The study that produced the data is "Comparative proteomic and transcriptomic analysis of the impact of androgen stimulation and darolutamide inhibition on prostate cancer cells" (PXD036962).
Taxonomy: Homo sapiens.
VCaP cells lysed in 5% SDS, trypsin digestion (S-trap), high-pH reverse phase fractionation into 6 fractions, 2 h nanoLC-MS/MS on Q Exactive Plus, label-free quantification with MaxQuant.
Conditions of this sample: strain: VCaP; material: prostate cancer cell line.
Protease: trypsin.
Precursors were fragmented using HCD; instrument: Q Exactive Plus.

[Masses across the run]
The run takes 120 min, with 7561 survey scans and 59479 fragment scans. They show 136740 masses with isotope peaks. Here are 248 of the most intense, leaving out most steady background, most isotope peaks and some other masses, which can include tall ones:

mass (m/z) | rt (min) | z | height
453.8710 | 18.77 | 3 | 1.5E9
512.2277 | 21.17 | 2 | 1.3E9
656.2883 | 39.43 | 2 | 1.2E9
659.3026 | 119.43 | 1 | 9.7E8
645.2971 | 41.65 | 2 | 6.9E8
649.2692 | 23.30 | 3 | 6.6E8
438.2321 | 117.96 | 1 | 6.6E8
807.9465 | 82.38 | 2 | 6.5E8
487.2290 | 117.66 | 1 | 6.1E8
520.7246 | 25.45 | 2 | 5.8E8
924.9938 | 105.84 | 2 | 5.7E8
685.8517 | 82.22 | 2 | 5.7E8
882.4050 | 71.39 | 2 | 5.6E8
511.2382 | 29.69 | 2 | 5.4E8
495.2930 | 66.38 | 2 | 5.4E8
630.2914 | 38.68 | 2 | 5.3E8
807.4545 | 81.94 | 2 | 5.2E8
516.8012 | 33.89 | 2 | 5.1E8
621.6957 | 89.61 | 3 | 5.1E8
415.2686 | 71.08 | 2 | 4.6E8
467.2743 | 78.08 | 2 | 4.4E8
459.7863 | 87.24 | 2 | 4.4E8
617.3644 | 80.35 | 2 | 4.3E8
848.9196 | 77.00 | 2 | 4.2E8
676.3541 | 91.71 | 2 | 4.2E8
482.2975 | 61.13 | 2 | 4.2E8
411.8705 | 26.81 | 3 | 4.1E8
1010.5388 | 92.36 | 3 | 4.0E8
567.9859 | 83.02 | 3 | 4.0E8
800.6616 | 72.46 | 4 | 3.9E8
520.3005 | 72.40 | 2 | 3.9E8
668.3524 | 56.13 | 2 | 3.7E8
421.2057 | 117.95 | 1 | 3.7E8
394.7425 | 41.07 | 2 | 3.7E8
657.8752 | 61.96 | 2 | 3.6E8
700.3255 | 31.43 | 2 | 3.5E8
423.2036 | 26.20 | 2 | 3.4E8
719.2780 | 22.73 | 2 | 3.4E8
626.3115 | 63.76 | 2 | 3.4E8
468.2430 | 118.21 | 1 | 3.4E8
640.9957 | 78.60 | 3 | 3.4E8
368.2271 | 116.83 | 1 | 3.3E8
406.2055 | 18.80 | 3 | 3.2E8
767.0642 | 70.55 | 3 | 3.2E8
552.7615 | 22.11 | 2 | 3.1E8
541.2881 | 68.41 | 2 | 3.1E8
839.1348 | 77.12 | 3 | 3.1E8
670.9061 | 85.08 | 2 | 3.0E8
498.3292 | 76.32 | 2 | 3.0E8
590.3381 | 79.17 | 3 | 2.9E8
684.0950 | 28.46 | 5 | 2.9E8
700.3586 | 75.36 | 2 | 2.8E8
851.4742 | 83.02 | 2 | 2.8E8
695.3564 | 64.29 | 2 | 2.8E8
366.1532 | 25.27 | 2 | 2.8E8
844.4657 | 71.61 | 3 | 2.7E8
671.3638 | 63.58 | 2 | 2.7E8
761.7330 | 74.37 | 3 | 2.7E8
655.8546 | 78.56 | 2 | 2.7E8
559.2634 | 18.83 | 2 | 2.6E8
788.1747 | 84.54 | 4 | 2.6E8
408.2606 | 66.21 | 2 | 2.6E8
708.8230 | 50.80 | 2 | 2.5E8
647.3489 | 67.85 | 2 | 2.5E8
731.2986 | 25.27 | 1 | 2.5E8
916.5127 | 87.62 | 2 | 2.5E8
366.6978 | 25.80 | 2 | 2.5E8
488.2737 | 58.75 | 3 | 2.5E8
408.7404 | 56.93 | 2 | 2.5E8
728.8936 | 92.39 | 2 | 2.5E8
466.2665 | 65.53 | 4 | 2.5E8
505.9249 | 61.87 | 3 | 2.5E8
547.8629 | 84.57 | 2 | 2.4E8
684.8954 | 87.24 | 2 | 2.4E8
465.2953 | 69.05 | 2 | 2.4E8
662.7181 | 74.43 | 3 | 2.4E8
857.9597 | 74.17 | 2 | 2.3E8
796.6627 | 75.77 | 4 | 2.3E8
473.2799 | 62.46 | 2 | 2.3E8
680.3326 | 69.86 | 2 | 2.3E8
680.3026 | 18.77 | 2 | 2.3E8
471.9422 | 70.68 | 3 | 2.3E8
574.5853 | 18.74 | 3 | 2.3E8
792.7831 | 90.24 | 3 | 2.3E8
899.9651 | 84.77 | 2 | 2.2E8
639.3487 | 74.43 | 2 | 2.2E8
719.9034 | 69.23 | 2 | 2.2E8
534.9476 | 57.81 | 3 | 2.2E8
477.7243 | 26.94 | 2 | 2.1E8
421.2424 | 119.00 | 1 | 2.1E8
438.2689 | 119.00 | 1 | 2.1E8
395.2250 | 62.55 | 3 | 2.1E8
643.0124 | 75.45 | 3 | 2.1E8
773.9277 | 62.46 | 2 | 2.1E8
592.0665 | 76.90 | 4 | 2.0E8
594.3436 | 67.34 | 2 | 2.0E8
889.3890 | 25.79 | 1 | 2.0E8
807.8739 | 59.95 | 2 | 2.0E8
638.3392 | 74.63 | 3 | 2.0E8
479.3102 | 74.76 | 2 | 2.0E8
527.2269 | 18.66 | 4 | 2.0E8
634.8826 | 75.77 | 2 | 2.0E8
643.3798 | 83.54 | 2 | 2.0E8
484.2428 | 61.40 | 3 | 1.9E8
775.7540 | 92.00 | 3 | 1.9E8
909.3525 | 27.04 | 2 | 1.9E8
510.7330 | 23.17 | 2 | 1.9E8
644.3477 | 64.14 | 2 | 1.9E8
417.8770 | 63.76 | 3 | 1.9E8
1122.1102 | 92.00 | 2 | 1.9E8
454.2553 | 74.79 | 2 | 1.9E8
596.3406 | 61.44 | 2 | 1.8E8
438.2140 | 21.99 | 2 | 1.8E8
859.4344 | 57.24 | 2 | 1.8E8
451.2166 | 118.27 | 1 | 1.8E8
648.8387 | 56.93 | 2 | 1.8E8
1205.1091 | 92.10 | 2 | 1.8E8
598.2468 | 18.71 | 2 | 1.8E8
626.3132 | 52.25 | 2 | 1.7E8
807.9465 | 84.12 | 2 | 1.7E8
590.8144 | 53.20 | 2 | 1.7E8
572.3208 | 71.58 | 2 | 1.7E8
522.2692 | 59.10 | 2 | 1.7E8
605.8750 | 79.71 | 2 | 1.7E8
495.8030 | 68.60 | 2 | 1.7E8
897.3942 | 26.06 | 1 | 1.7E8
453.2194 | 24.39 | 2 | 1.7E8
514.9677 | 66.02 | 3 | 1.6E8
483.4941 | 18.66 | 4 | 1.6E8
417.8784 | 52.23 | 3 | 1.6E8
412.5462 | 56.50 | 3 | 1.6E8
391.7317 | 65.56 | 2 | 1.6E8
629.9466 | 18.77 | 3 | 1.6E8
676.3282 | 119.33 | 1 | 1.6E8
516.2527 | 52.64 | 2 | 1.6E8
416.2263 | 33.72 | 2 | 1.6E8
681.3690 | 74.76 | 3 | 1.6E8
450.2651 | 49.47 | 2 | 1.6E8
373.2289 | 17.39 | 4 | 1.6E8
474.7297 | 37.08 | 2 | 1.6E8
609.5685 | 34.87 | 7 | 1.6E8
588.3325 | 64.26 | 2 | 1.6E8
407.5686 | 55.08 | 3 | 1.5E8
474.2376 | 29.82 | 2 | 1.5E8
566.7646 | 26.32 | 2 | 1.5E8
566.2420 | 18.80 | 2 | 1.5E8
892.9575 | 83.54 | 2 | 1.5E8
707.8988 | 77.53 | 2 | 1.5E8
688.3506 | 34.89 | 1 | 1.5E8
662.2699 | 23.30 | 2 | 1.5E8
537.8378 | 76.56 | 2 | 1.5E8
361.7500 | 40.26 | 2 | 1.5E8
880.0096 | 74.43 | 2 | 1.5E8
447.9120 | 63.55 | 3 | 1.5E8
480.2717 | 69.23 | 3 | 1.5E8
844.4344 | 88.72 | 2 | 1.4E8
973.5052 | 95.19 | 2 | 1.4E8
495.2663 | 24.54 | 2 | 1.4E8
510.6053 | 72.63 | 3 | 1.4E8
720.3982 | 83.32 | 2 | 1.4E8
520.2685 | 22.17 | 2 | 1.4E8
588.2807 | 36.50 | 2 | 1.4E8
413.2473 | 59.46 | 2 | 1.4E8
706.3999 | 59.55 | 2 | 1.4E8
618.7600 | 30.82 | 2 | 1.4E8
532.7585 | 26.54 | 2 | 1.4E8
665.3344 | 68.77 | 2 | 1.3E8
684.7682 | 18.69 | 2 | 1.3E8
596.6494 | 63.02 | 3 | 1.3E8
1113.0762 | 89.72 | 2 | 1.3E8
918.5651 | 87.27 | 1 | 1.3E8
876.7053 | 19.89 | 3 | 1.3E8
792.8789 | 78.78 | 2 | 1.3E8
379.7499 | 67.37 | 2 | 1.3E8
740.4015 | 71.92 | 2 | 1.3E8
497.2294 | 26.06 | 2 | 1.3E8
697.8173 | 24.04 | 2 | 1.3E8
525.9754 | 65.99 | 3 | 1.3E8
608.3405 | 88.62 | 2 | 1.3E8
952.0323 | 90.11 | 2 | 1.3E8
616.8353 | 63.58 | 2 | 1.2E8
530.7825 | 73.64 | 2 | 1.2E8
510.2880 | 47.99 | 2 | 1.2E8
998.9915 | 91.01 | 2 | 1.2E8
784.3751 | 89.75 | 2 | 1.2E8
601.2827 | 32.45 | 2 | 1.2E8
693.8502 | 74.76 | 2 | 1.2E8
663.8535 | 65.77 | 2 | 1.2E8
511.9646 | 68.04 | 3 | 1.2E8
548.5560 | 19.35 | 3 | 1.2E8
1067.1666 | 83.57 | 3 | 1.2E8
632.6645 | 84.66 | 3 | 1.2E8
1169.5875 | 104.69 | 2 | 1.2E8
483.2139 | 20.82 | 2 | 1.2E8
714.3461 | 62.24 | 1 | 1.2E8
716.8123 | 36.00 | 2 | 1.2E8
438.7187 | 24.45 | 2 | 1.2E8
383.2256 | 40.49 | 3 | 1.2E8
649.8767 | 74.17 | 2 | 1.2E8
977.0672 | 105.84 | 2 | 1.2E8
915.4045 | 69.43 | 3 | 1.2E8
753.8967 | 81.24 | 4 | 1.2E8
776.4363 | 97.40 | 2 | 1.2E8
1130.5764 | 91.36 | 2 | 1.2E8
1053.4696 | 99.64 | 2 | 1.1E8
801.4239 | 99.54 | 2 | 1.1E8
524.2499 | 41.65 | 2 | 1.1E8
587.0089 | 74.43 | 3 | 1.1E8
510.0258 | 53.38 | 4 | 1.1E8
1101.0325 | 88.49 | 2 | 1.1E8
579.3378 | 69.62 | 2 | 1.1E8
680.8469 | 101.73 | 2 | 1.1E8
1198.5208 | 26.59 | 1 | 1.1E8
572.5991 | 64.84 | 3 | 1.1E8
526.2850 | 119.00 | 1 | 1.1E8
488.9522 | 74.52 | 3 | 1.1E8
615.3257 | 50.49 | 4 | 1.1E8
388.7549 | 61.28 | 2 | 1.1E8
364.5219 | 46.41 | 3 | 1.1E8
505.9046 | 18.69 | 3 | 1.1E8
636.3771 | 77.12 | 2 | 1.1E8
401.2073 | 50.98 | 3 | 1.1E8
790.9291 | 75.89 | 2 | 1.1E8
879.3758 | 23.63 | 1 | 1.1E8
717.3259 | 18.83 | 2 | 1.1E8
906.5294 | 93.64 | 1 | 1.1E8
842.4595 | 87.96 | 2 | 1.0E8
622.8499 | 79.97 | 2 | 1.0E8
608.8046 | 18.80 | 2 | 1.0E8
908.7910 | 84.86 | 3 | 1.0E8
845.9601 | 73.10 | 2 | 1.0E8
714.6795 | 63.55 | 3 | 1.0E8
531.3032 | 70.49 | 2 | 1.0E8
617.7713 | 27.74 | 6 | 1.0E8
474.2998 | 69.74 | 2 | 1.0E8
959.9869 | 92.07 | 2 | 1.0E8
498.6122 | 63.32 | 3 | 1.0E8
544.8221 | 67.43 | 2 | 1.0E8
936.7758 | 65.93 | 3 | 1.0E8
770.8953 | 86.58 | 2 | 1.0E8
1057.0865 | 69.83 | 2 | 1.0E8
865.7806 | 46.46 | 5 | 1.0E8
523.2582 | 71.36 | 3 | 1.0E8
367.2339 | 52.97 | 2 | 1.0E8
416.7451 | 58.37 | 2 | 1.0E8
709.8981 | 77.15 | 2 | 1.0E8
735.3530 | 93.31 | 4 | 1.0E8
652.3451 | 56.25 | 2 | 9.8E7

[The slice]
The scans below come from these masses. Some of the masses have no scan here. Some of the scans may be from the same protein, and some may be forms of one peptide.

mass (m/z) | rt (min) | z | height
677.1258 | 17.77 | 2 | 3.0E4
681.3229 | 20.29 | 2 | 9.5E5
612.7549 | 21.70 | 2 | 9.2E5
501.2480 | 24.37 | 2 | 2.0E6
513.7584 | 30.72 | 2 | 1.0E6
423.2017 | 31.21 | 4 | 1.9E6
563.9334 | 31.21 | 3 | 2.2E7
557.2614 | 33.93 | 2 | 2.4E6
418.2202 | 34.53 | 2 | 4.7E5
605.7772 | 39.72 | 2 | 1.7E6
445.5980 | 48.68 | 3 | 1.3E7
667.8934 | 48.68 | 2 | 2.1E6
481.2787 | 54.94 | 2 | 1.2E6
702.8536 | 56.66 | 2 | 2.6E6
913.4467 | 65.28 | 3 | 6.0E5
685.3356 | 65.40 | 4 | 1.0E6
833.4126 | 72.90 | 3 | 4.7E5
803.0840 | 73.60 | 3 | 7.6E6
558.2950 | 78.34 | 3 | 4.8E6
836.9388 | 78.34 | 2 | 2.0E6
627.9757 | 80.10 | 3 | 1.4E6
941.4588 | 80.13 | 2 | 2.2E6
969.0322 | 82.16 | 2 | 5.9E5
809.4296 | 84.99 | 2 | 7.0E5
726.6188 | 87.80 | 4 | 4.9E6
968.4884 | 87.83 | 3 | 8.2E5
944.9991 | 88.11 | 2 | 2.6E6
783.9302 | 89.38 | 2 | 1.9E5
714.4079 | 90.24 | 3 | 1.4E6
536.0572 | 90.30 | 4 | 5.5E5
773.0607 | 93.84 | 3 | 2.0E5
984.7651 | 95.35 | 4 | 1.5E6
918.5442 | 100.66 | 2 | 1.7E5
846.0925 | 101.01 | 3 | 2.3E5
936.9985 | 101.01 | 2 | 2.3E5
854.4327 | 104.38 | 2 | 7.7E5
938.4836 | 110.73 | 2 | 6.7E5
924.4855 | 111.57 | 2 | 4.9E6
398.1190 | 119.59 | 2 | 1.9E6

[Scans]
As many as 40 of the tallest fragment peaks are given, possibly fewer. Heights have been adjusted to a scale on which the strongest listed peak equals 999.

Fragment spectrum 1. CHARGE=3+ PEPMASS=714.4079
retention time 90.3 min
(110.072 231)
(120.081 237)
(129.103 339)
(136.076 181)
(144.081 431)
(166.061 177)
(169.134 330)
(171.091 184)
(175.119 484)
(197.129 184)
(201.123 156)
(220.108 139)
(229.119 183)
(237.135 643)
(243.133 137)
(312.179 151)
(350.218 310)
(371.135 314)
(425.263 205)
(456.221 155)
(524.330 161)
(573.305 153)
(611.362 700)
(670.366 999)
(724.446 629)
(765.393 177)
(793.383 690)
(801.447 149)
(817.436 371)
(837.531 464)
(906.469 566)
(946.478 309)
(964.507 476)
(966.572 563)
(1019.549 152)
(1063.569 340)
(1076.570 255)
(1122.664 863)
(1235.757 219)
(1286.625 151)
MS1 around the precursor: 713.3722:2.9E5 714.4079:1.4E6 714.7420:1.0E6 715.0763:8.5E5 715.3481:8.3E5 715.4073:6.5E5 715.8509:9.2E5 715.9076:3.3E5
Candidate sequences: {"VHIAEDQLIGVELLSVLHR": "firm, 99%"}
Fragment matches: 110.07 Imm-H, 175.12 y1, 201.12 int(LS), 229.12 int(VE), 237.14 b2, 243.13 int(EL), 312.18 y2, 350.22 b3, 425.26 y3, 524.33 y4, 611.36 y5, 724.45 y6, 765.39 a7, 793.38 b7, 837.53 y7, 906.47 b8, 966.57 y8, 1019.55 b9, 1076.57 b10, 1122.66 y10, 1235.76 y11

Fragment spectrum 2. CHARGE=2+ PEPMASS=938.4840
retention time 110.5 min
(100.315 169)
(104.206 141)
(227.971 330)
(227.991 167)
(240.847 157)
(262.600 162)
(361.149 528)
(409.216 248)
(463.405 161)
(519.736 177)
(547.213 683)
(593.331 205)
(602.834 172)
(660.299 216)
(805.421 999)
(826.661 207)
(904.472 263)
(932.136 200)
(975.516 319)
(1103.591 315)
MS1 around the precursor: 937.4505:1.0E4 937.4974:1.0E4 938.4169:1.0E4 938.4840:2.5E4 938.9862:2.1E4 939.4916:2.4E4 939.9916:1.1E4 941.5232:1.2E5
Candidate sequences: {"(+27.99)-QGFGELLQAVPLADSFR": "good, 90%"}
Fragment matches: 361.15 b3, 409.22 y3, 547.21 b5, 660.30 b6, 805.42 y7, 904.47 y8, 975.52 y9, 1103.59 y10

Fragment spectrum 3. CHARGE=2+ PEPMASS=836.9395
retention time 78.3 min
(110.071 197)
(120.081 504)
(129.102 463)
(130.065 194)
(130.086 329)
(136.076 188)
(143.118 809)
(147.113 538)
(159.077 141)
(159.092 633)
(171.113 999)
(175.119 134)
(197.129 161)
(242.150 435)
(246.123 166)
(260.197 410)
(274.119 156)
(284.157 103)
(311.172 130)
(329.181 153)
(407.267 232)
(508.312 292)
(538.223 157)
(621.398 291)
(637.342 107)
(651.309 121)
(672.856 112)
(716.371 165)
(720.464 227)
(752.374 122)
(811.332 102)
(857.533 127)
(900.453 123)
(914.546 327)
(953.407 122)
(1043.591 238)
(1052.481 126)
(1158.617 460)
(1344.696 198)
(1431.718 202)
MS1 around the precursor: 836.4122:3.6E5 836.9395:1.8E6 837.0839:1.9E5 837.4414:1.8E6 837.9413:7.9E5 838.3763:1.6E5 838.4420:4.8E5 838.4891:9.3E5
Candidate sequences: {"GLASWDEGHVLTFLK": "firm, 99%"}
Fragment matches: 110.07 Imm-H, 120.08 Imm-F, 129.10 y1-H2O, 130.09 y1-NH3, 143.12 a2, 147.11 y1, 159.08 int(AS), 159.09 Imm-W, 171.11 b2, 242.15 b3, 246.12 int(SW-CO), 260.20 y2, 274.12 int(SW), 311.17 b4-H2O, 329.18 b4, 407.27 y3, 508.31 y4, 621.40 y5, 672.86 y11^2, 716.37 y12^2, 720.46 y6, 857.53 y7, 914.55 y8, 953.41 b9, 1043.59 y9, 1052.48 b10, 1158.62 y10, 1344.70 y11, 1431.72 y12

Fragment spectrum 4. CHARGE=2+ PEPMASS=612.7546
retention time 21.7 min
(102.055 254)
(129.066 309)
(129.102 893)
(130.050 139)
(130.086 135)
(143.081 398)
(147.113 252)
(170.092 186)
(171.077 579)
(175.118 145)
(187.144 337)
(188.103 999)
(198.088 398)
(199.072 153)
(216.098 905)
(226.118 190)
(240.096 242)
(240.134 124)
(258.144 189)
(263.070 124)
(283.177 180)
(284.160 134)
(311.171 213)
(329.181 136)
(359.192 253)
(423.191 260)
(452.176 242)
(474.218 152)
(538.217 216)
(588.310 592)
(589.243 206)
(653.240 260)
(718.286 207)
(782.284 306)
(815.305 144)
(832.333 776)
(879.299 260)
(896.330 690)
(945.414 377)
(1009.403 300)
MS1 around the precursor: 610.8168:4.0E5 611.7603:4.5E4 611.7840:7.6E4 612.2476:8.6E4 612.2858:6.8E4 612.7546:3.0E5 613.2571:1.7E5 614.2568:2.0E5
Candidate sequences: {"NTLNEDDM(+15.99)EK": "firm, 99%"}
Fragment matches: 102.06 Imm-E, 129.10 y1-H2O, 130.09 y1-NH3, 147.11 y1, 188.10 a2, 198.09 b2-H2O, 199.07 b2-NH3, 216.10 b2, 258.14 y2-H2O, 263.07 int(DM(+15.99)), 311.17 b3-H2O, 329.18 b3, 359.19 y3-CH4SO, 423.19 y3, 474.22 y4-CH4SO, 538.22 y4, 589.24 y5-CH4SO, 653.24 y5, 718.29 y6-CH4SO, 782.28 y6, 832.33 y7-CH4SO, 879.30 y7-NH3, 896.33 y7, 945.41 y8-CH4SO, 1009.40 y8

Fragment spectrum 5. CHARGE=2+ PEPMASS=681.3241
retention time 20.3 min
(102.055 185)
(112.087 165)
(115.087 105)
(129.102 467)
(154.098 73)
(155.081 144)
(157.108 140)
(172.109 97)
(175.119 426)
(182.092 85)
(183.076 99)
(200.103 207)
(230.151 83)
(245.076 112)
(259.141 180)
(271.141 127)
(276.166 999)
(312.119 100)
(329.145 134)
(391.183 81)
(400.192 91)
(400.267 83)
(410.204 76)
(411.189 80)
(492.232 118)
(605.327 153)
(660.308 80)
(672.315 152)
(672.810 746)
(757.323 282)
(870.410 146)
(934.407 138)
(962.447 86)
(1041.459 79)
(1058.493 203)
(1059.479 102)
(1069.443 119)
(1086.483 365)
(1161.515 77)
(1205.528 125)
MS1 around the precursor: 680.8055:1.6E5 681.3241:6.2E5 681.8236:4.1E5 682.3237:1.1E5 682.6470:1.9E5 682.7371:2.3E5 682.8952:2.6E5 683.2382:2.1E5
Candidate sequences: {"RGGENNEISETR": "firm, 99%"}
Fragment matches: 102.06 Imm-E, 112.09 Imm-R-NH3, 157.11 y1-H2O, 175.12 y1, 259.14 y2-NH3, 276.17 y2, 400.19 b4, 492.23 y4, 605.33 y5, 672.32 p-H2O^2, 672.81 p-NH3^2, 757.32 b7, 870.41 b8, 962.45 y8, 1058.49 a10, 1069.44 b10-NH3, 1086.48 b10, 1205.53 y11

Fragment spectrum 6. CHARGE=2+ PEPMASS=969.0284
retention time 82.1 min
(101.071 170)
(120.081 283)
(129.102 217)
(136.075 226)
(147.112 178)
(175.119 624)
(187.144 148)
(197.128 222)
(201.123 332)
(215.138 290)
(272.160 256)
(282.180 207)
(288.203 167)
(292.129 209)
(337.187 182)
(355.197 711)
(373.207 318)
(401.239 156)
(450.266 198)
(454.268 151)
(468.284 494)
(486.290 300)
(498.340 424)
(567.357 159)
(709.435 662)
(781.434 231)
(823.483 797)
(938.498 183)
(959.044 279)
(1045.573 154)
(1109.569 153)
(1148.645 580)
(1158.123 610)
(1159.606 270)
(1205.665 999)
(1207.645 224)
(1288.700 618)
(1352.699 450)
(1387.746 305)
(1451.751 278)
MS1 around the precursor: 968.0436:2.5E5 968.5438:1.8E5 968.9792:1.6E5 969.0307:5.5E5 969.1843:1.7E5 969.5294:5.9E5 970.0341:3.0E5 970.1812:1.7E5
Candidate sequences: {"SALTLVM(+15.99)GPLDNPNPILR": "firm, 99%"}
Fragment matches: 175.12 y1, 187.14 int(LT-CO), 197.13 int(LT-H2O), 215.14 int(LT), 272.16 b3, 288.20 y2, 355.20 b4-H2O, 373.21 b4, 468.28 b5-H2O, 486.29 b5, 498.34 y4, 709.44 y6, 823.48 y7, 938.50 y8, 1148.65 y10, 1205.67 y11, 1288.70 y12-CH4SO, 1352.70 y12

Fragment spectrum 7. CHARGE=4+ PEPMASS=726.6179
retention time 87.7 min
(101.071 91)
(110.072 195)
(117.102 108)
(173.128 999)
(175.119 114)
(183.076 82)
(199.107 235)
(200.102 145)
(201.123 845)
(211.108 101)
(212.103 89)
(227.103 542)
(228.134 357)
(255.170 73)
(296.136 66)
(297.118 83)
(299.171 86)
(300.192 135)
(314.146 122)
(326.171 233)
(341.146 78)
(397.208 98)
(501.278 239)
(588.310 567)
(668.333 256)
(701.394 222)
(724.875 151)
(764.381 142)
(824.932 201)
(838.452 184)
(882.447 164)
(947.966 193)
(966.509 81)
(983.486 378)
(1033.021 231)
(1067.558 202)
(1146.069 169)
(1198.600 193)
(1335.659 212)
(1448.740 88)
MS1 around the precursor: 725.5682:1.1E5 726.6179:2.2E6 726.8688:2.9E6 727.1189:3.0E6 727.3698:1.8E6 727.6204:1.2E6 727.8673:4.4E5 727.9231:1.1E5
Candidate sequences: {"SLVQANPEVAMDSIIHMTQHISPTQR": "firm, 99%"}
Fragment matches: 101.07 Imm-Q, 110.07 Imm-H, 173.13 a2, 175.12 y1, 199.11 int(PT), 200.10 int(QA), 201.12 b2, 212.10 int(NP), 227.10 int(PE), 228.13 int(VQ), 299.17 int(VQA), 300.19 b3, 314.15 int(QAN), 326.17 int(PEV), 341.15 int(NPE), 397.21 int(PEVA), 501.28 y4, 588.31 y5, 668.33 y11^2, 701.39 y6, 724.88 y12^2, 764.38 y20^3, 824.93 y14^2, 838.45 y7, 882.45 y15^2, 947.97 y16^2, 966.51 y8, 983.49 y17^2, 1033.02 y18^2, 1067.56 y9, 1146.07 y20^2, 1198.60 y10, 1335.66 y11, 1448.74 y12

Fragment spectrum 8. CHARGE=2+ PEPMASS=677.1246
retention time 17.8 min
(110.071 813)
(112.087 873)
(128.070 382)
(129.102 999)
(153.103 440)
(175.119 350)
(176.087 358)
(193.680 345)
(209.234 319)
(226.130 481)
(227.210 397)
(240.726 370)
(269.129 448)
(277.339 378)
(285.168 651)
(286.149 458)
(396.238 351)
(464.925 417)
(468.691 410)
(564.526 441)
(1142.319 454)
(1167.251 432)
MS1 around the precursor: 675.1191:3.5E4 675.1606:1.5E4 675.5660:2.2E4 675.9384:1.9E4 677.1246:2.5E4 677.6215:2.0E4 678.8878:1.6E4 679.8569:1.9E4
Candidate sequences: unknown

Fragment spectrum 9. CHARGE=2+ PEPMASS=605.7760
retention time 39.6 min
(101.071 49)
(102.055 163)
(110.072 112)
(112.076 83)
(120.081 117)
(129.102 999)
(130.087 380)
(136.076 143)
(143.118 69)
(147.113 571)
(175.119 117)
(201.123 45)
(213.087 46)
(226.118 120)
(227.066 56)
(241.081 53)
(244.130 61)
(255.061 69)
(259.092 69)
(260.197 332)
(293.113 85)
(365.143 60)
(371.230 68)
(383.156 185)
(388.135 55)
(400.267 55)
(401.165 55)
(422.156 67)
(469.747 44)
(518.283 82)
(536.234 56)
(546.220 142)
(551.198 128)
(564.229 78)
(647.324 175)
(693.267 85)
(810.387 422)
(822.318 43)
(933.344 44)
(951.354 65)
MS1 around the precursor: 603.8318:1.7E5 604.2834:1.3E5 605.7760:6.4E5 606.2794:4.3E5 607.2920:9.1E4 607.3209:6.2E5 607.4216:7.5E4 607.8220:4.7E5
Candidate sequences: {"(+27.99)-EDKYEEEIK": "good, 85%"}
Fragment matches: 102.06 Imm-E, 129.10 y1-H2O, 130.09 y1-NH3, 136.08 Imm-Y, 147.11 y1, 241.08 int(EE-H2O), 244.13 int(DK), 255.06 b2-H2O, 259.09 int(EE), 260.20 y2, 293.11 int(YE), 371.23 y3-H2O, 383.16 b3-H2O, 388.14 int(EEE), 401.17 b3, 422.16 int(YEE), 469.75 y7^2, 518.28 y4, 536.23 a4, 546.22 b4-H2O, 551.20 int(YEEE), 564.23 b4, 647.32 y5, 693.27 b5, 810.39 y6, 822.32 b6, 933.34 b7-H2O, 951.35 b7

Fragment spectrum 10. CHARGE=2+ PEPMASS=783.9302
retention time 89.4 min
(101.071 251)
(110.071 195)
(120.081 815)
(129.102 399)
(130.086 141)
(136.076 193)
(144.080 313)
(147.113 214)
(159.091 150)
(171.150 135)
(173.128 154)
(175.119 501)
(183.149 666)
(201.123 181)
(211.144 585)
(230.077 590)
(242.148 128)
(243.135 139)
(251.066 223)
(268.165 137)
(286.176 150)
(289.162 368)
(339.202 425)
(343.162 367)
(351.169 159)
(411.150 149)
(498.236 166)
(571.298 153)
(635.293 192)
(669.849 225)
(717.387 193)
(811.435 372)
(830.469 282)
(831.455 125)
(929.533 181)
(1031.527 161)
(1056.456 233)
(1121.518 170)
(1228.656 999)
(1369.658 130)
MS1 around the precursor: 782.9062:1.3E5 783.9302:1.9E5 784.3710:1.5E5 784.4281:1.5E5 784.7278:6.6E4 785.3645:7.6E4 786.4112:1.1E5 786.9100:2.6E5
Candidate sequences: {"PIQPSDVLSLLDNR": "firm, 99%"}
Fragment matches: 101.07 Imm-Q, 175.12 y1, 183.15 a2, 211.14 b2, 289.16 y2, 339.20 b3, 343.16 int(LDN), 669.85 y12-H2O^2, 717.39 y6, 830.47 y7, 929.53 y8, 1228.66 y11

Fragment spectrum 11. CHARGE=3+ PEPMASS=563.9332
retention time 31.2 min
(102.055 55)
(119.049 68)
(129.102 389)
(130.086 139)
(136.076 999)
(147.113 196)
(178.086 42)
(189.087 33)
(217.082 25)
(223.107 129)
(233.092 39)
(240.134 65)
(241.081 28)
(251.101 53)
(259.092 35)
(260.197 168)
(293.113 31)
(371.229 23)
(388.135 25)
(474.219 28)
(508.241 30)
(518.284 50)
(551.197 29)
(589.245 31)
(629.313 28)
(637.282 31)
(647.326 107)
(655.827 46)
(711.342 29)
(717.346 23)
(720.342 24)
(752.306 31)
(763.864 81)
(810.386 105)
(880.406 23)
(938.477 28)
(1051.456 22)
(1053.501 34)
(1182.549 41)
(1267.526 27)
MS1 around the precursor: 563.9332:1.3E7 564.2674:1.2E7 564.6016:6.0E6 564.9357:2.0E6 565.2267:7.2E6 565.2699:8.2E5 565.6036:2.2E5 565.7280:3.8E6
Compared with scan 9, the neutral mass is about 479.24 Da heavier. Recurring here: scan 9's y1, y2, y4, y5 and y6. Shifted by that mass: scan 9's b3 to 880.41 (b7 here).
Candidate sequences: {"YSEKEDKYEEEIK": "firm, 99%"}
Fragment matches: 102.06 Imm-E, 129.10 y1-H2O, 130.09 y1-NH3, 136.08 Imm-Y, 147.11 y1, 189.09 int(SE-CO), 217.08 int(SE), 223.11 a2, 233.09 b2-H2O, 241.08 int(EE-H2O), 251.10 b2, 259.09 int(EE), 260.20 y2, 293.11 int(YE), 371.23 y3-H2O, 388.14 int(EEE), 474.22 int(SEKE), 508.24 b4, 518.28 y4, 551.20 int(YEEE), 629.31 y5-H2O, 637.28 b5, 647.33 y5, 655.83 y10^2, 711.34 y11-H2O^2, 720.34 y11^2, 752.31 b6, 763.86 y12^2, 810.39 y6, 880.41 b7, 938.48 y7, 1053.50 y8, 1182.55 y9

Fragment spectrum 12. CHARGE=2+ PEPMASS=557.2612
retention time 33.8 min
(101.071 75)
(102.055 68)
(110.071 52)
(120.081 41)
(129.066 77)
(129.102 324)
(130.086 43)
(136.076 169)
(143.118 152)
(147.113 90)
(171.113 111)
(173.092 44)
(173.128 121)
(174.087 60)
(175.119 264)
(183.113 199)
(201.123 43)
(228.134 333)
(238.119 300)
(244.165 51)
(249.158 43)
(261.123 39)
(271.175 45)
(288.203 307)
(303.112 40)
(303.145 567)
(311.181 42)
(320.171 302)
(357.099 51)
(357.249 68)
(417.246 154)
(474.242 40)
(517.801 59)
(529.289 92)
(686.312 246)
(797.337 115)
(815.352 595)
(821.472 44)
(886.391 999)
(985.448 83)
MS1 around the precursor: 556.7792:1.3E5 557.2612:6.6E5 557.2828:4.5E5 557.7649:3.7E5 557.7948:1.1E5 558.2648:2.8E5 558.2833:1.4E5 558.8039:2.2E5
Candidate sequences: {"GAVAED(-18.01)GDELR": "tentative, 45%", "GAVAEDGD(-18.01)ELR": "tentative, 45%"}
The peaks do not settle the modification site.
Fragment matches (best match): 101.07 a2, 102.06 Imm-E, 129.07 b2, 143.12 int(AV-CO), 171.11 int(AV), 175.12 y1, 228.13 b3, 271.18 y2-NH3, 288.20 y2, 417.25 y3, 686.31 y6, 797.34 y7-H2O, 815.35 y7, 886.39 y8

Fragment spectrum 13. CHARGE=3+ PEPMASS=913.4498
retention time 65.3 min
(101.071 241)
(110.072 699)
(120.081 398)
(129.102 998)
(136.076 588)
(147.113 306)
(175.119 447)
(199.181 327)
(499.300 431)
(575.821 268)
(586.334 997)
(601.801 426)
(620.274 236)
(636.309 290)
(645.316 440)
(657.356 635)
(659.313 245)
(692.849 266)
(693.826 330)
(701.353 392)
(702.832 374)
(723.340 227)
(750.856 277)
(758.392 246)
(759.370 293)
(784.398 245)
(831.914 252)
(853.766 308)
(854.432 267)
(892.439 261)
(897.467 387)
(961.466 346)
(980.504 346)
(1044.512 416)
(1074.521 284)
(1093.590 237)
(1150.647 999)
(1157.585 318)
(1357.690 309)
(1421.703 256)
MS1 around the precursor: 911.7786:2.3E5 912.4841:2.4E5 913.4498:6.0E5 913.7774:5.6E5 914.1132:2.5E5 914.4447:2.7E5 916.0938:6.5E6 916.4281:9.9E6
Candidate sequences: {"DPGEARPDITHQSLLM(+15.99)LM(+15.99)DSPLNR": "good, 90%"}
Fragment matches: 101.07 Imm-Q, 110.07 Imm-H, 175.12 y1, 499.30 y4, 586.33 y5, 659.31 b12^2, 693.83 b13-H2O^2, 701.35 y6, 702.83 b13^2, 723.34 b7, 750.86 b14-NH3^2, 759.37 b14^2, 784.40 y7-CH4SO, 961.47 y8, 1044.51 y9-CH4SO, 1421.70 y12

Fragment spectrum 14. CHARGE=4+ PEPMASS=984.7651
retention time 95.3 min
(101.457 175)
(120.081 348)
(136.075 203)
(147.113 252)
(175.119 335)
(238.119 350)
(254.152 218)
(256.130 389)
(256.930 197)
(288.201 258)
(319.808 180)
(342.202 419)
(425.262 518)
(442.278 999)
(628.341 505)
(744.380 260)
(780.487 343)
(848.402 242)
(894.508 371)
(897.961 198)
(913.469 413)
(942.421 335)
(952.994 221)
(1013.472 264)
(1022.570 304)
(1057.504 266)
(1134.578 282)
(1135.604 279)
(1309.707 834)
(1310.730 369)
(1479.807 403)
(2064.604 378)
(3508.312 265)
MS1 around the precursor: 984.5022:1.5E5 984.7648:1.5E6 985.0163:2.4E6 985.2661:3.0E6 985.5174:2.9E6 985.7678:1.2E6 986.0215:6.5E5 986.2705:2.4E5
Candidate sequences: {"LDLLEEKEGSLSPASVGSDTLSDLGISSLQDGLALHIR": "tentative, 60%"}
Fragment matches: 175.12 y1, 238.12 int(SPA-H2O), 256.13 int(SPA), 288.20 y2, 342.20 b3, 425.26 y3, 894.51 y8, 897.96 b18-H2O^2, 1022.57 y9, 1134.58 y22^2, 1309.71 y12, 1479.81 y14

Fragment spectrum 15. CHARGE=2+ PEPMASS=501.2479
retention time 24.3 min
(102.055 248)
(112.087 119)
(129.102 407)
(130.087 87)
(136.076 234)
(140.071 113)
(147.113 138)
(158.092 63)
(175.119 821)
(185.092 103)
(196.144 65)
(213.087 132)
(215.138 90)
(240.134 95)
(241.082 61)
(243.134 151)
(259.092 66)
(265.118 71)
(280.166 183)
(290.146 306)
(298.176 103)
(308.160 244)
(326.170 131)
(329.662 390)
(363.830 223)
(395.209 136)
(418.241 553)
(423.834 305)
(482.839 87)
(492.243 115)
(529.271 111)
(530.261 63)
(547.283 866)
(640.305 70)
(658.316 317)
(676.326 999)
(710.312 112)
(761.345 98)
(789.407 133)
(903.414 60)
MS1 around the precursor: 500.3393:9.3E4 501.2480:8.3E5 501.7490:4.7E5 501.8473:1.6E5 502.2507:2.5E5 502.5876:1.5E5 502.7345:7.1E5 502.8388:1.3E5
Candidate sequences: {"(-17.03)-QTIEEKDR": "firm, 99%"}
Fragment matches: 102.06 Imm-E, 112.09 Imm-R-NH3, 158.09 y1-NH3, 175.12 y1, 185.09 a2, 213.09 b2, 215.14 int(TI), 241.08 int(EE-H2O), 243.13 int(IE), 259.09 int(EE), 290.15 y2, 298.18 a3, 308.16 b3-H2O, 326.17 b3, 329.66 y5-H2O^2, 395.21 y6^2, 418.24 y3, 492.24 p-H2O^2, 529.27 y4-H2O, 530.26 y4-NH3, 547.28 y4, 658.32 y5-H2O, 676.33 y5, 789.41 y6

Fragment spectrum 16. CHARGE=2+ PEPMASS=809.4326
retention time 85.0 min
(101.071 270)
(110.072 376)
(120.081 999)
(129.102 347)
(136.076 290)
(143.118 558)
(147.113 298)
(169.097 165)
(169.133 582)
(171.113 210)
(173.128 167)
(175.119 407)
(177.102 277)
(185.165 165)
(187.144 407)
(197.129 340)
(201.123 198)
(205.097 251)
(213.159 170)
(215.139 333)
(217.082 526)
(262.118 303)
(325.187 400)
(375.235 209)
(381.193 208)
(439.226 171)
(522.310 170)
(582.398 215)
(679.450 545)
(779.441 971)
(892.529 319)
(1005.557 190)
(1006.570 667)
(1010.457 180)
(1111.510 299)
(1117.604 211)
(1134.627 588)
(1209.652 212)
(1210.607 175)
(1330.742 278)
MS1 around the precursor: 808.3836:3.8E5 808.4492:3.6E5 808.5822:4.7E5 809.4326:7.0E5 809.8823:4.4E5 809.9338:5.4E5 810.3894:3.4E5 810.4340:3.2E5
Candidate sequences: {"SEAPVQNLGSLFSIR": "firm, 99%"}
Fragment matches: 101.07 Imm-Q, 120.08 Imm-F, 175.12 y1, 217.08 b2, 325.19 int(PVQ), 375.24 y3, 522.31 y4, 779.44 y7, 892.53 y8, 1006.57 y9, 1117.60 y10-NH3, 1134.63 y10, 1330.74 y12

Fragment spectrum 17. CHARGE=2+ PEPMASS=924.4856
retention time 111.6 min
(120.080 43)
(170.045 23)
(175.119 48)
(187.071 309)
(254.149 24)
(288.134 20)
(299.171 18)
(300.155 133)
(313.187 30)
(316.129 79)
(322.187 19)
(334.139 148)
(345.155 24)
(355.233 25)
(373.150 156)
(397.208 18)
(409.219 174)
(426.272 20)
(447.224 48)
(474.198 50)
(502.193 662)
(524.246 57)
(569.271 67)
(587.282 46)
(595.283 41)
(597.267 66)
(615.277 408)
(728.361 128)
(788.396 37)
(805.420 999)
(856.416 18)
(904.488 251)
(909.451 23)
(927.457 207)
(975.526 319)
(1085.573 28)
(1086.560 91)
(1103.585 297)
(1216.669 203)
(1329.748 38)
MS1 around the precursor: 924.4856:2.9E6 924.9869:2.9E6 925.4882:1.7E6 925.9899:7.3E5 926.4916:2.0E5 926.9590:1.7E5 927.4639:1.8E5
Compared with scan 2, the neutral mass is about 28.00 Da lighter. Recurring here: scan 2's y3, y7, y8, y9 and y10.
Candidate sequences: {"QGFGELLQAVPLADSFR": "firm, 99%"}
Fragment matches: 120.08 Imm-F, 175.12 y1, 187.07 int(GE), 299.17 int(QAV), 300.16 int(GEL), 313.19 int(LQA), 316.13 b3-NH3, 322.19 y2, 334.14 int(FGE), 355.23 int(LLQ), 373.15 b4-NH3, 397.21 int(PLAD), 409.22 y3, 426.27 int(LLQA), 447.22 int(FGEL), 502.19 b5-NH3, 524.25 y4, 595.28 y5, 615.28 b6-NH3, 728.36 b7-NH3, 788.40 y7-NH3, 805.42 y7, 856.42 b8-NH3, 904.49 y8, 927.46 b9-NH3, 975.53 y9, 1085.57 y10-H2O, 1086.56 y10-NH3, 1103.59 y10, 1216.67 y11, 1329.75 y12

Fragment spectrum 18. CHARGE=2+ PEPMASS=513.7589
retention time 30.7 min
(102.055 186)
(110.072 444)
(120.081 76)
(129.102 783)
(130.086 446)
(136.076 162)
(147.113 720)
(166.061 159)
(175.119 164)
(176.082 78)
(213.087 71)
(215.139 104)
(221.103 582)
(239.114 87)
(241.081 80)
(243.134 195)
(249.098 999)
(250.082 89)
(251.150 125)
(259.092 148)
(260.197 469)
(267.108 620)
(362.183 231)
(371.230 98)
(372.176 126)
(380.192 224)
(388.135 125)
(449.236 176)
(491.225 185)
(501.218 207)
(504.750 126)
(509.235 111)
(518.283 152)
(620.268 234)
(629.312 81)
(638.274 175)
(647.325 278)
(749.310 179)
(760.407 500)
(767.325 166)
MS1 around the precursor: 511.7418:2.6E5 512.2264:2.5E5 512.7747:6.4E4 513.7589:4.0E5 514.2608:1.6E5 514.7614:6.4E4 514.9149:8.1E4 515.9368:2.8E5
Candidate sequences: {"EHLEEEIK": "firm, 99%"}
Fragment matches: 102.06 a1, 110.07 Imm-H, 129.10 y1-H2O, 130.09 y1-NH3, 147.11 y1, 215.14 int(LE-CO), 239.11 a2, 241.08 int(EE-H2O), 243.13 int(LE), 249.10 b2-H2O, 251.15 int(HL), 259.09 int(EE), 260.20 y2, 267.11 b2, 362.18 b3-H2O, 371.23 y3-H2O, 372.18 int(LEE), 380.19 b3, 388.14 int(EEE), 449.24 y7^2, 491.23 b4-H2O, 501.22 int(LEEE), 504.75 p-H2O^2, 509.24 b4, 518.28 y4, 620.27 b5-H2O, 629.31 y5-H2O, 638.27 b5, 647.33 y5, 749.31 b6-H2O, 760.41 y6, 767.33 b6

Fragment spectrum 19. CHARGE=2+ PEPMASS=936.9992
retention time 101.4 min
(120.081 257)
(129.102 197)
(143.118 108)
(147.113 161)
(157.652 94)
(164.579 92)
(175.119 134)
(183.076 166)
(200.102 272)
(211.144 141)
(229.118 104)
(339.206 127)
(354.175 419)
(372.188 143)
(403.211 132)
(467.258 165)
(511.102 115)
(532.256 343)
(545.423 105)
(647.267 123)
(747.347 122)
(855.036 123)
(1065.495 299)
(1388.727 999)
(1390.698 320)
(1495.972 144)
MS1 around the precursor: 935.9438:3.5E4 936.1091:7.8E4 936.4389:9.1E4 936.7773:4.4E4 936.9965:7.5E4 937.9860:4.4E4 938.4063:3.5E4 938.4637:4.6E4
Candidate sequences: {"AQATIPLLGYVVDEMPR": "good, 90%"}
Fragment matches: 175.12 y1, 183.08 b2-NH3, 200.10 b2, 211.14 int(IP), 354.18 b4-H2O, 372.19 b4, 403.21 y3, 467.26 b5-H2O, 532.26 y4, 1065.50 y9, 1388.73 y12

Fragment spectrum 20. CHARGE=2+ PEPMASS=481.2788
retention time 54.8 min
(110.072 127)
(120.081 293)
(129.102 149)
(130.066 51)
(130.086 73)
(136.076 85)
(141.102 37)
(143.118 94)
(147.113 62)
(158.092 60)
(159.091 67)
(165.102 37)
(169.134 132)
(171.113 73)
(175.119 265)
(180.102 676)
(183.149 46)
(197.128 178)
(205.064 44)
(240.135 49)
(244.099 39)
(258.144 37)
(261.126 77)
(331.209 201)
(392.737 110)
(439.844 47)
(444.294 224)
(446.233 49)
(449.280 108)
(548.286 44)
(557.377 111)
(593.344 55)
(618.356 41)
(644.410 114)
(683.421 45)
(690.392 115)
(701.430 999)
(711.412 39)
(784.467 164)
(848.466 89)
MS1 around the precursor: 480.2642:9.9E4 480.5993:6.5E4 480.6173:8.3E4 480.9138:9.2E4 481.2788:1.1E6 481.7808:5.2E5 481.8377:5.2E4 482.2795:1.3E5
Candidate sequences: {"LM(+15.99)GSILGVR": "firm, 99%"}
Fragment matches: 143.12 int(LG-CO), 158.09 y1-NH3, 171.11 int(LG), 175.12 y1, 197.13 b2-CH4SO, 205.06 int(M(+15.99)G), 240.14 int(GSI-H2O), 258.14 int(GSI), 261.13 b2, 331.21 y3, 444.29 y4, 449.28 p-CH4SO^2, 557.38 y5, 644.41 y6, 683.42 y7-H2O, 701.43 y7, 784.47 y8-CH4SO, 848.47 y8

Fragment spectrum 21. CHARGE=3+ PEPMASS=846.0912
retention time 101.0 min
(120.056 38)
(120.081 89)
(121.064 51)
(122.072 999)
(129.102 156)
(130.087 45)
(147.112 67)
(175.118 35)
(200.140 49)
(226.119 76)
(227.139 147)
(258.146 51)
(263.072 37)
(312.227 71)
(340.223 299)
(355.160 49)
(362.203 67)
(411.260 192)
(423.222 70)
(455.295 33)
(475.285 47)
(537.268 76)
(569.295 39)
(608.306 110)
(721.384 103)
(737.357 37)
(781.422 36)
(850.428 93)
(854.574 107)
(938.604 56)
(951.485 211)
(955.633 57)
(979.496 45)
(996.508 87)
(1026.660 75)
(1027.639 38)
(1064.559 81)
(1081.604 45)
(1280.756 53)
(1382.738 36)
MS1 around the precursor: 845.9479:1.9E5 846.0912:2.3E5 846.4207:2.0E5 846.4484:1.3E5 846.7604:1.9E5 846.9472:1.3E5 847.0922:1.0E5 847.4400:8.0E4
Candidate sequences: {"KAPQETLNGGITDM(+15.99)LTELANFEK": "good, 90%"}
Fragment matches: 120.08 Imm-F, 129.10 y1-H2O, 130.09 y1-NH3, 147.11 y1, 200.14 b2, 258.15 y2-H2O, 355.16 int(PQE), 423.22 y3, 537.27 y4, 569.30 int(PQETL), 608.31 y5, 721.38 y6, 850.43 y7, 951.49 y8, 996.51 b10, 1064.56 y9

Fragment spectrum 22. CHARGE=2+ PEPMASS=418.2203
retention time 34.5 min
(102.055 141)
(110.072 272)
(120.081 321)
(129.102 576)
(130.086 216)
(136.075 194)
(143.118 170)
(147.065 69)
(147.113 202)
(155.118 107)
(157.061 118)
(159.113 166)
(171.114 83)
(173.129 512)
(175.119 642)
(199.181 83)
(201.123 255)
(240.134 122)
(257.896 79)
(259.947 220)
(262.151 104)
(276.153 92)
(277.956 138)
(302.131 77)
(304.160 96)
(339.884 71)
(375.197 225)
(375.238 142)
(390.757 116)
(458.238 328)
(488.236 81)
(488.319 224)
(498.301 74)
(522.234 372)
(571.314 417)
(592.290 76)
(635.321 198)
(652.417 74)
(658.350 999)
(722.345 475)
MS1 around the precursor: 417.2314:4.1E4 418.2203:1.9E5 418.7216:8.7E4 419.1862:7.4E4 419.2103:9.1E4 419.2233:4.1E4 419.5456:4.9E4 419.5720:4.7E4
Candidate sequences: {"ISIM(+15.99)AER": "firm, 99%"}
Fragment matches: 102.06 Imm-E, 173.13 a2, 175.12 y1, 201.12 b2, 304.16 y2, 375.20 y3, 458.24 y4-CH4SO, 522.23 y4, 635.32 y5, 658.35 y6-CH4SO, 722.35 y6

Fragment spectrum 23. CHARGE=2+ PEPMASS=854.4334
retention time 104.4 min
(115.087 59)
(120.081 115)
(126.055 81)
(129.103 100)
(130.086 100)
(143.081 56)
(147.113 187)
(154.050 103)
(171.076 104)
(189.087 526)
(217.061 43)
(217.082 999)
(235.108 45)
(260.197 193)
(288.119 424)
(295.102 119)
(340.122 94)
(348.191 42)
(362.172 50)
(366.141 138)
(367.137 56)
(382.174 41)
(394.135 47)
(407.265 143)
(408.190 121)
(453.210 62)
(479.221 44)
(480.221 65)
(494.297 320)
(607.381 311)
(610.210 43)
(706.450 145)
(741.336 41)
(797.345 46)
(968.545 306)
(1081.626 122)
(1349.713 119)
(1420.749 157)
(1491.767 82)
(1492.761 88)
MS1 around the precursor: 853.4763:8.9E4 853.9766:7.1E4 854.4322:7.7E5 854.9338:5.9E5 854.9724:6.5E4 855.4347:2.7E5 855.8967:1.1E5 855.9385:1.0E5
Candidate sequences: {"SEAAN(-17.03)GNLDFVLSFLK": "speculative, 35%", "SEAANGN(-17.03)LDFVLSFLK": "speculative, 35%"}
The peaks do not settle the modification site.
Fragment matches (best match): 115.09 int(AA-CO), 120.08 Imm-F, 129.10 y1-H2O, 130.09 y1-NH3, 143.08 int(AA), 147.11 y1, 189.09 a2, 217.08 b2, 235.11 int(SF), 260.20 y2, 288.12 b3, 348.19 int(LSF), 362.17 int(DFV), 382.17 int(N(-17.03)GNL), 407.27 y3, 494.30 y4, 607.38 y5, 610.21 b7-NH3, 706.45 y6, 968.55 y8, 1081.63 y9, 1349.71 y12, 1420.75 y13

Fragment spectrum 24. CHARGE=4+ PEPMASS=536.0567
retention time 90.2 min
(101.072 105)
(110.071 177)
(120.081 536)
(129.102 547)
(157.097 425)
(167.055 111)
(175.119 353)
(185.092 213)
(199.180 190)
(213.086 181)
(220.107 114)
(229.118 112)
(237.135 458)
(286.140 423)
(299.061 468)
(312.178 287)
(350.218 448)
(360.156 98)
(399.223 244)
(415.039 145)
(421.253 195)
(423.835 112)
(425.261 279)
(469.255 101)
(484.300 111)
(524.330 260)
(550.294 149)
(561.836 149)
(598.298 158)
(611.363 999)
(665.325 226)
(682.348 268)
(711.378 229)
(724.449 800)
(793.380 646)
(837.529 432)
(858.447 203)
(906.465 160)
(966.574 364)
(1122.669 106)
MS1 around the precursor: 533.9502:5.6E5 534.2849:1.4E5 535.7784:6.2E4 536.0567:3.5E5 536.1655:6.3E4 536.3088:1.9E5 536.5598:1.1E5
Same neutral mass as scan 1, at another charge and at about the same time. The peaks in common include that scan's y2, y3, y4, y5, y6, y7, y8 and y10.
Candidate sequences: {"VHIAEDQLIGVELLSVLHR": "firm, 99%"}
Fragment matches: 101.07 Imm-Q, 110.07 Imm-H, 129.10 int(GV-CO), 157.10 int(GV), 175.12 y1, 229.12 int(VE), 237.14 b2, 286.14 int(GVE), 312.18 y2, 350.22 b3, 399.22 int(IGVE), 421.25 b4, 425.26 y3, 524.33 y4, 550.29 b5, 561.84 y10^2, 611.36 y5, 665.33 b6, 724.45 y6, 793.38 b7, 837.53 y7, 906.47 b8, 966.57 y8, 1122.67 y10

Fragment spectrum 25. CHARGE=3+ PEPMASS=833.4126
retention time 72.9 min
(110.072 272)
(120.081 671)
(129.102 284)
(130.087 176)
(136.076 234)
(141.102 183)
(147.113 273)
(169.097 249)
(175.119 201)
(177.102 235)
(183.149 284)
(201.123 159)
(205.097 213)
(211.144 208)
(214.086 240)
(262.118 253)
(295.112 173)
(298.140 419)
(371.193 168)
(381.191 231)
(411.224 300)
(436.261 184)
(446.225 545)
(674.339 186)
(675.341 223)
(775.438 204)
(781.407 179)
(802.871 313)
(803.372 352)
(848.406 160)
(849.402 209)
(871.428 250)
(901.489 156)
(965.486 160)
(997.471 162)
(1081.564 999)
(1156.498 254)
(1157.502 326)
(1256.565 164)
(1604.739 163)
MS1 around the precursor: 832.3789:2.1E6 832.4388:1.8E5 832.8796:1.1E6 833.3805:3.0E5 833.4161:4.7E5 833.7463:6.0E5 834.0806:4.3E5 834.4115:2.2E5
Candidate sequences: {"LPAELQELPGLSHQYW(+31.99)SAPSDK": "speculative, 35%"}
Fragment matches: 110.07 Imm-H, 129.10 y1-H2O, 130.09 y1-NH3, 136.08 Imm-Y, 147.11 y1, 183.15 a2, 211.14 b2, 298.14 int(PAE), 371.19 int(ELQ), 411.22 b4, 446.23 y4, 781.41 b7, 802.87 y14^2, 803.37 y14^2+i, 1604.74 y14

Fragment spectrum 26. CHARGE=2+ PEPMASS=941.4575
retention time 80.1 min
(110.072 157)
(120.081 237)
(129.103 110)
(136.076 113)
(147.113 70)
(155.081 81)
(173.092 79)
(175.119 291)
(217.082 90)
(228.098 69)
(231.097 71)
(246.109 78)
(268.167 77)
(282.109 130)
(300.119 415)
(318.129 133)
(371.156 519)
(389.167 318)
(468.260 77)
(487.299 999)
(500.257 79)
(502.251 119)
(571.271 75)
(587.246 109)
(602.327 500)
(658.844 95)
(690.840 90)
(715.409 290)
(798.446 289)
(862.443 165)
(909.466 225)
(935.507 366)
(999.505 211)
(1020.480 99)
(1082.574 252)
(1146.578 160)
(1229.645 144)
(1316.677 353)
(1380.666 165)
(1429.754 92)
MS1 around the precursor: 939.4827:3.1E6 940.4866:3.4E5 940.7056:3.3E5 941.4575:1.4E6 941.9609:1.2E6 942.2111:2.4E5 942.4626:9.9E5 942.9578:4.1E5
Candidate sequences: {"DTTALSFFHM(+15.99)LN(+0.98)GAALR": "firm, 99%"}
Fragment matches: 110.07 Imm-H, 120.08 Imm-F, 155.08 int(TA-H2O), 173.09 int(TA), 175.12 y1, 217.08 b2, 300.12 b3-H2O, 318.13 b3, 371.16 b4-H2O, 389.17 b4, 468.26 y9-CH4SO^2, 487.30 y5, 500.26 y9^2, 502.25 b5, 571.27 b6-H2O, 602.33 y6, 658.84 y12-CH4SO^2, 690.84 y12^2, 715.41 y7, 798.45 y8-CH4SO, 862.44 y8, 909.47 p-CH4SO^2, 935.51 y9-CH4SO, 999.51 y9, 1020.48 b9, 1082.57 y10-CH4SO, 1146.58 y10, 1229.65 y11-CH4SO, 1316.68 y12-CH4SO, 1380.67 y12, 1429.75 y13-CH4SO

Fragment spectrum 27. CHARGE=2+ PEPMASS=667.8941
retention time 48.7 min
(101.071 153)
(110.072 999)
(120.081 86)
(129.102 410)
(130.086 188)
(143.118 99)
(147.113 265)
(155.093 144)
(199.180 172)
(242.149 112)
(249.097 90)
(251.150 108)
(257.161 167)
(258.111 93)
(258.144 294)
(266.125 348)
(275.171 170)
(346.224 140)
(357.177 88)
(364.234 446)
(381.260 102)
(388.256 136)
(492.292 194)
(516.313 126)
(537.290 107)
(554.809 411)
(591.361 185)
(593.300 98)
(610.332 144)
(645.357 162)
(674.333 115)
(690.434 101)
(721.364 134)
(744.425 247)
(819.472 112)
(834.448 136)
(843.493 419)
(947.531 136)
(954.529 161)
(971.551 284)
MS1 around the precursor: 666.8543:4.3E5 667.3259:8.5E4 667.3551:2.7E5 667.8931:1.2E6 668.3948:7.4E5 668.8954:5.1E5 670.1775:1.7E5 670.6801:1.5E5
Candidate sequences: {"LLHQVVEQLQK": "firm, 99%"}
Fragment matches: 101.07 Imm-Q, 110.07 Imm-H, 129.10 y1-H2O, 130.09 y1-NH3, 147.11 y1, 199.18 a2, 242.15 int(QL), 251.15 int(LH), 257.16 y2-H2O, 258.11 int(EQ), 258.14 y2-NH3, 266.13 int(HQ), 275.17 y2, 346.22 b3-H2O, 357.18 int(VEQ), 364.23 b3, 388.26 y3, 492.29 b4, 516.31 y4, 554.81 y9^2, 591.36 b5, 645.36 y5, 690.43 b6, 744.43 y6, 819.47 b7, 843.49 y7, 947.53 b8, 954.53 y8-NH3, 971.55 y8

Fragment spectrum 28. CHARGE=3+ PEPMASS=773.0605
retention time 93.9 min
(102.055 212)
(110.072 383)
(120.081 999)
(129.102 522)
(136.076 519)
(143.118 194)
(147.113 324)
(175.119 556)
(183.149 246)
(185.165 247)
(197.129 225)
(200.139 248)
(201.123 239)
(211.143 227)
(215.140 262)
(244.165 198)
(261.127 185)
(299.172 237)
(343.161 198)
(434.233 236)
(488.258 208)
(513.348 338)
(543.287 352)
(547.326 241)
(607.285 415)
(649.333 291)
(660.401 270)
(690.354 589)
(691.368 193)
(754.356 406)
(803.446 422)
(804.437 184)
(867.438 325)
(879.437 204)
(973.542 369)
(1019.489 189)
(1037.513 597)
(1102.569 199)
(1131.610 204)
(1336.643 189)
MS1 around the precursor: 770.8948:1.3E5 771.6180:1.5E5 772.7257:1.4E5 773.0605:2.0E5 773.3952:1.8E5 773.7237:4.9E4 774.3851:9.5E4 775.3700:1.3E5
Candidate sequences: {"HQGVNITETGLEGLLFGM(+15.99)LDR as its M+1 isotope": "good, 90%"}
Fragment matches: 102.06 Imm-E, 110.07 Imm-H, 120.08 Imm-F, 175.12 y1, 543.29 y5-CH4SO, 607.29 y5, 649.33 b6, 690.35 y6-CH4SO, 754.36 y6, 803.45 y7-CH4SO, 867.44 y7, 879.44 b8, 973.54 y9-CH4SO, 1019.49 b10-H2O, 1037.51 b10, 1336.64 b13

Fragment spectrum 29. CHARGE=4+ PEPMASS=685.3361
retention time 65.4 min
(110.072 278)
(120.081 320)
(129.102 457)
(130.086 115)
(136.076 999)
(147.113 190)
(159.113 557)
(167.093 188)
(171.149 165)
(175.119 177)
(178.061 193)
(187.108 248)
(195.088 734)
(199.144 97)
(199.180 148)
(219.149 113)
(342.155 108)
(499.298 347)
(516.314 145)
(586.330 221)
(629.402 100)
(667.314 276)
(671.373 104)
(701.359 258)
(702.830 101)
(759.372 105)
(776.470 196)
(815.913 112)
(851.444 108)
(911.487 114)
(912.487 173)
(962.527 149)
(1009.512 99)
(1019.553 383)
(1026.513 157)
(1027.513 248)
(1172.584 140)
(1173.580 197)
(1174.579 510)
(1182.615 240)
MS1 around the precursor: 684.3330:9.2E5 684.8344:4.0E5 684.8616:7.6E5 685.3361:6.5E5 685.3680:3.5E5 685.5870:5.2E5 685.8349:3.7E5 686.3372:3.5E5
Same neutral mass as scan 13, at another charge and at about the same time. The peaks in common include scan 13's b13^2, b14^2, y1, y4, y5 and y6.
Candidate sequences: {"DPGEARPDITHQSLLM(+15.99)LM(+15.99)DSPLNR": "good, 90%"}
Fragment matches: 110.07 Imm-H, 175.12 y1, 499.30 y4, 586.33 y5, 701.36 y6, 702.83 b13^2, 759.37 b14^2, 815.91 b15^2

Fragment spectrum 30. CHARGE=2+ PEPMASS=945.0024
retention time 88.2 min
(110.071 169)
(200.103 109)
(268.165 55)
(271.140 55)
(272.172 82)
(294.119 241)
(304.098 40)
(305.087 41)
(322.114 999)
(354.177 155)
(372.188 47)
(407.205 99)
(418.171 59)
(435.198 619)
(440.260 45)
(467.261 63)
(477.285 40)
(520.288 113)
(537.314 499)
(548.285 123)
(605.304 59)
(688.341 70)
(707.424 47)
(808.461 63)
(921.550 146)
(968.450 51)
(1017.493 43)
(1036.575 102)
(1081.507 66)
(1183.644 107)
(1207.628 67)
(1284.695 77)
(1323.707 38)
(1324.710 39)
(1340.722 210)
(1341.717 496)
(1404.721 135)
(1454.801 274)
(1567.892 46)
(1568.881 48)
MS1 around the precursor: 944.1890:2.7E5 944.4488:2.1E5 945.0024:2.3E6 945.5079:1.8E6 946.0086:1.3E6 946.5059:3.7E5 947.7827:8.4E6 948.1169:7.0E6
Against scan 19, the neutral mass is about 16.01 Da heavier. Recurring here: that scan's b2 and b4. Moved by the same mass: that scan's y9 to 1081.51, y12 to 1404.72.
Candidate sequences: {"AQATIPLLGYVVDEM(+15.99)PR": "good, 90%"}
Fragment matches: 200.10 b2, 271.14 b3, 272.17 y2, 354.18 b4-H2O, 372.19 b4, 467.26 b5-H2O, 1081.51 y9, 1324.71 b13-NH3, 1340.72 y12-CH4SO, 1404.72 y12

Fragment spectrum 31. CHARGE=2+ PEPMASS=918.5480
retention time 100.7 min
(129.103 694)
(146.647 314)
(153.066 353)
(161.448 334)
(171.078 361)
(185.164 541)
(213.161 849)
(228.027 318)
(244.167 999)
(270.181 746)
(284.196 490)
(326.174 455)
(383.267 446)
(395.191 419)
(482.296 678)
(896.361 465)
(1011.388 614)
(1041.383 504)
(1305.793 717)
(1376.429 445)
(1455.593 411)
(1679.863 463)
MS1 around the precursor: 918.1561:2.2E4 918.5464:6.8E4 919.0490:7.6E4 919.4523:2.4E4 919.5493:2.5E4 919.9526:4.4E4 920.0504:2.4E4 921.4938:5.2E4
Candidate sequences: unknown

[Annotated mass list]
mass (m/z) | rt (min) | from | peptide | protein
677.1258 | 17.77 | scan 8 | not assigned | -
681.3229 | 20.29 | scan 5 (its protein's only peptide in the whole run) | RGGENNEISETR | PIGA (rests on one peptide)
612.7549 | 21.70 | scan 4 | NTLNEDDM(+15.99)EK | HEATR5B
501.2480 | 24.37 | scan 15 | (-17.03)-QTIEEKDR | TRIP11
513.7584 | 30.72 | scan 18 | EHLEEEIK | TRIP11
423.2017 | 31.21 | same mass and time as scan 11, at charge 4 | YSEKEDKYEEEIK | TPM4 (or a close relative)
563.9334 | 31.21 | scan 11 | YSEKEDKYEEEIK | TPM4 (or a close relative)
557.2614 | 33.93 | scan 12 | GAVAED(-18.01)GDELR (site uncertain) | APEX1
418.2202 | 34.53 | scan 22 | ISIM(+15.99)AER | LRPPRC
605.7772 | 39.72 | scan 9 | (+27.99)-EDKYEEEIK | TPM4 (or a close relative)
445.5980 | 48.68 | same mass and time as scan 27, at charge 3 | LLHQVVEQLQK | POLB
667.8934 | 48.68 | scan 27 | LLHQVVEQLQK | POLB
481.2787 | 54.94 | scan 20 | LM(+15.99)GSILGVR | TRIP11
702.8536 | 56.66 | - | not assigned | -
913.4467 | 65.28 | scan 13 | DPGEARPDITHQSLLM(+15.99)LM(+15.99)DSPLNR | EMG1
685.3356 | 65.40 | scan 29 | DPGEARPDITHQSLLM(+15.99)LM(+15.99)DSPLNR | EMG1
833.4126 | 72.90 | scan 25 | LPAELQELPGLSHQYW(+31.99)SAPSDK (only a guess) | APEX1, if the peptide is right
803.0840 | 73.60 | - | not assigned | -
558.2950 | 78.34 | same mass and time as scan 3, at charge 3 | GLASWDEGHVLTFLK | QSOX2
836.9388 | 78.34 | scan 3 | GLASWDEGHVLTFLK | QSOX2
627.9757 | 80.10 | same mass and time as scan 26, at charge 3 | DTTALSFFHM(+15.99)LN(+0.98)GAALR | LRPPRC
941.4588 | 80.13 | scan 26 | DTTALSFFHM(+15.99)LN(+0.98)GAALR | LRPPRC
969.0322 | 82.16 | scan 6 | SALTLVM(+15.99)GPLDNPNPILR | HEATR5B
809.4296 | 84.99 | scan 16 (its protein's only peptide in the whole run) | SEAPVQNLGSLFSIR | USP43 (rests on one peptide)
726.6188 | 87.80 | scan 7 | SLVQANPEVAMDSIIHMTQHISPTQR | ACACA
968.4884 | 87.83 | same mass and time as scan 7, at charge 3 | SLVQANPEVAMDSIIHMTQHISPTQR | ACACA
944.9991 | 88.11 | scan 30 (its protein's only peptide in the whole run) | AQATIPLLGYVVDEM(+15.99)PR | FGD4 (rests on one peptide)
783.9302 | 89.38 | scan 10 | PIQPSDVLSLLDNR | QSOX2
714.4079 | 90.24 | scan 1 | VHIAEDQLIGVELLSVLHR | HEATR5B
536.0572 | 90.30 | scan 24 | VHIAEDQLIGVELLSVLHR | HEATR5B
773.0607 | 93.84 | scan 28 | HQGVNITETGLEGLLFGM(+15.99)LDR as its M+1 isotope | HEATR5B
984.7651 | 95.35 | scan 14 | LDLLEEKEGSLSPASVGSDTLSDLGISSLQDGLALHIR (uncertain) | ACACA, if the peptide is right
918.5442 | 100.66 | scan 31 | not assigned | -
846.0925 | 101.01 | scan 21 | KAPQETLNGGITDM(+15.99)LTELANFEK | POLB
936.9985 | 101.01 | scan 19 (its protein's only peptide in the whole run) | AQATIPLLGYVVDEMPR | FGD4 (rests on one peptide)
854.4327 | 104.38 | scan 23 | SEAAN(-17.03)GNLDFVLSFLK (only a guess) | LRPPRC, if the peptide is right
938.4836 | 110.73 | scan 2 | (+27.99)-QGFGELLQAVPLADSFR | APEX1
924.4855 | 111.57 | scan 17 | QGFGELLQAVPLADSFR | APEX1
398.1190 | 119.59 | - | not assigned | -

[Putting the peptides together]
- Scans 1, 4, 6, 24 and 28: 4 peptides of HEAT repeat-containing protein 5B (HEATR5B, Q9P2D3). These scans cover residues 852-869, 1139-1159, 1629-1647 and 1681-1690 of its 2071 residues.
- Scans 2, 12 and 17: 2 peptides of DNA repair nuclease/redox regulator APEX1 (APEX1, P27695). These scans cover residues 8-18 and 238-254 of its 318 residues. Scan 25 may belong here too.
- Scans 3 and 10: 2 peptides of Sulfhydryl oxidase 2 (QSOX2, Q6ZRP7). These scans cover residues 193-206 and 545-559 of its 698 residues.
- Scans 9 and 11: 2 peptides of Isoform 2 of Tropomyosin alpha-4 chain (TPM4, P67936-2). These scans cover residues 214-226 of its 284 residues. Each could also come from a close relative.
- Scans 15, 18 and 20: 3 peptides of Thyroid receptor-interacting protein 11 (TRIP11, Q15643). These scans cover residues 846-853, 906-913 and 1805-1813 of its 1979 residues.
- Scans 21 and 27: 2 peptides of DNA polymerase beta (POLB, P06746). These scans cover residues 5-27 and 210-220 of its 335 residues.
- Scans 22 and 26: 2 peptides of Leucine-rich PPR motif-containing protein, mitochondrial (LRPPRC, P42704). These scans cover residues 783-799 and 1237-1243 of its 1394 residues. Scan 23 may belong here too.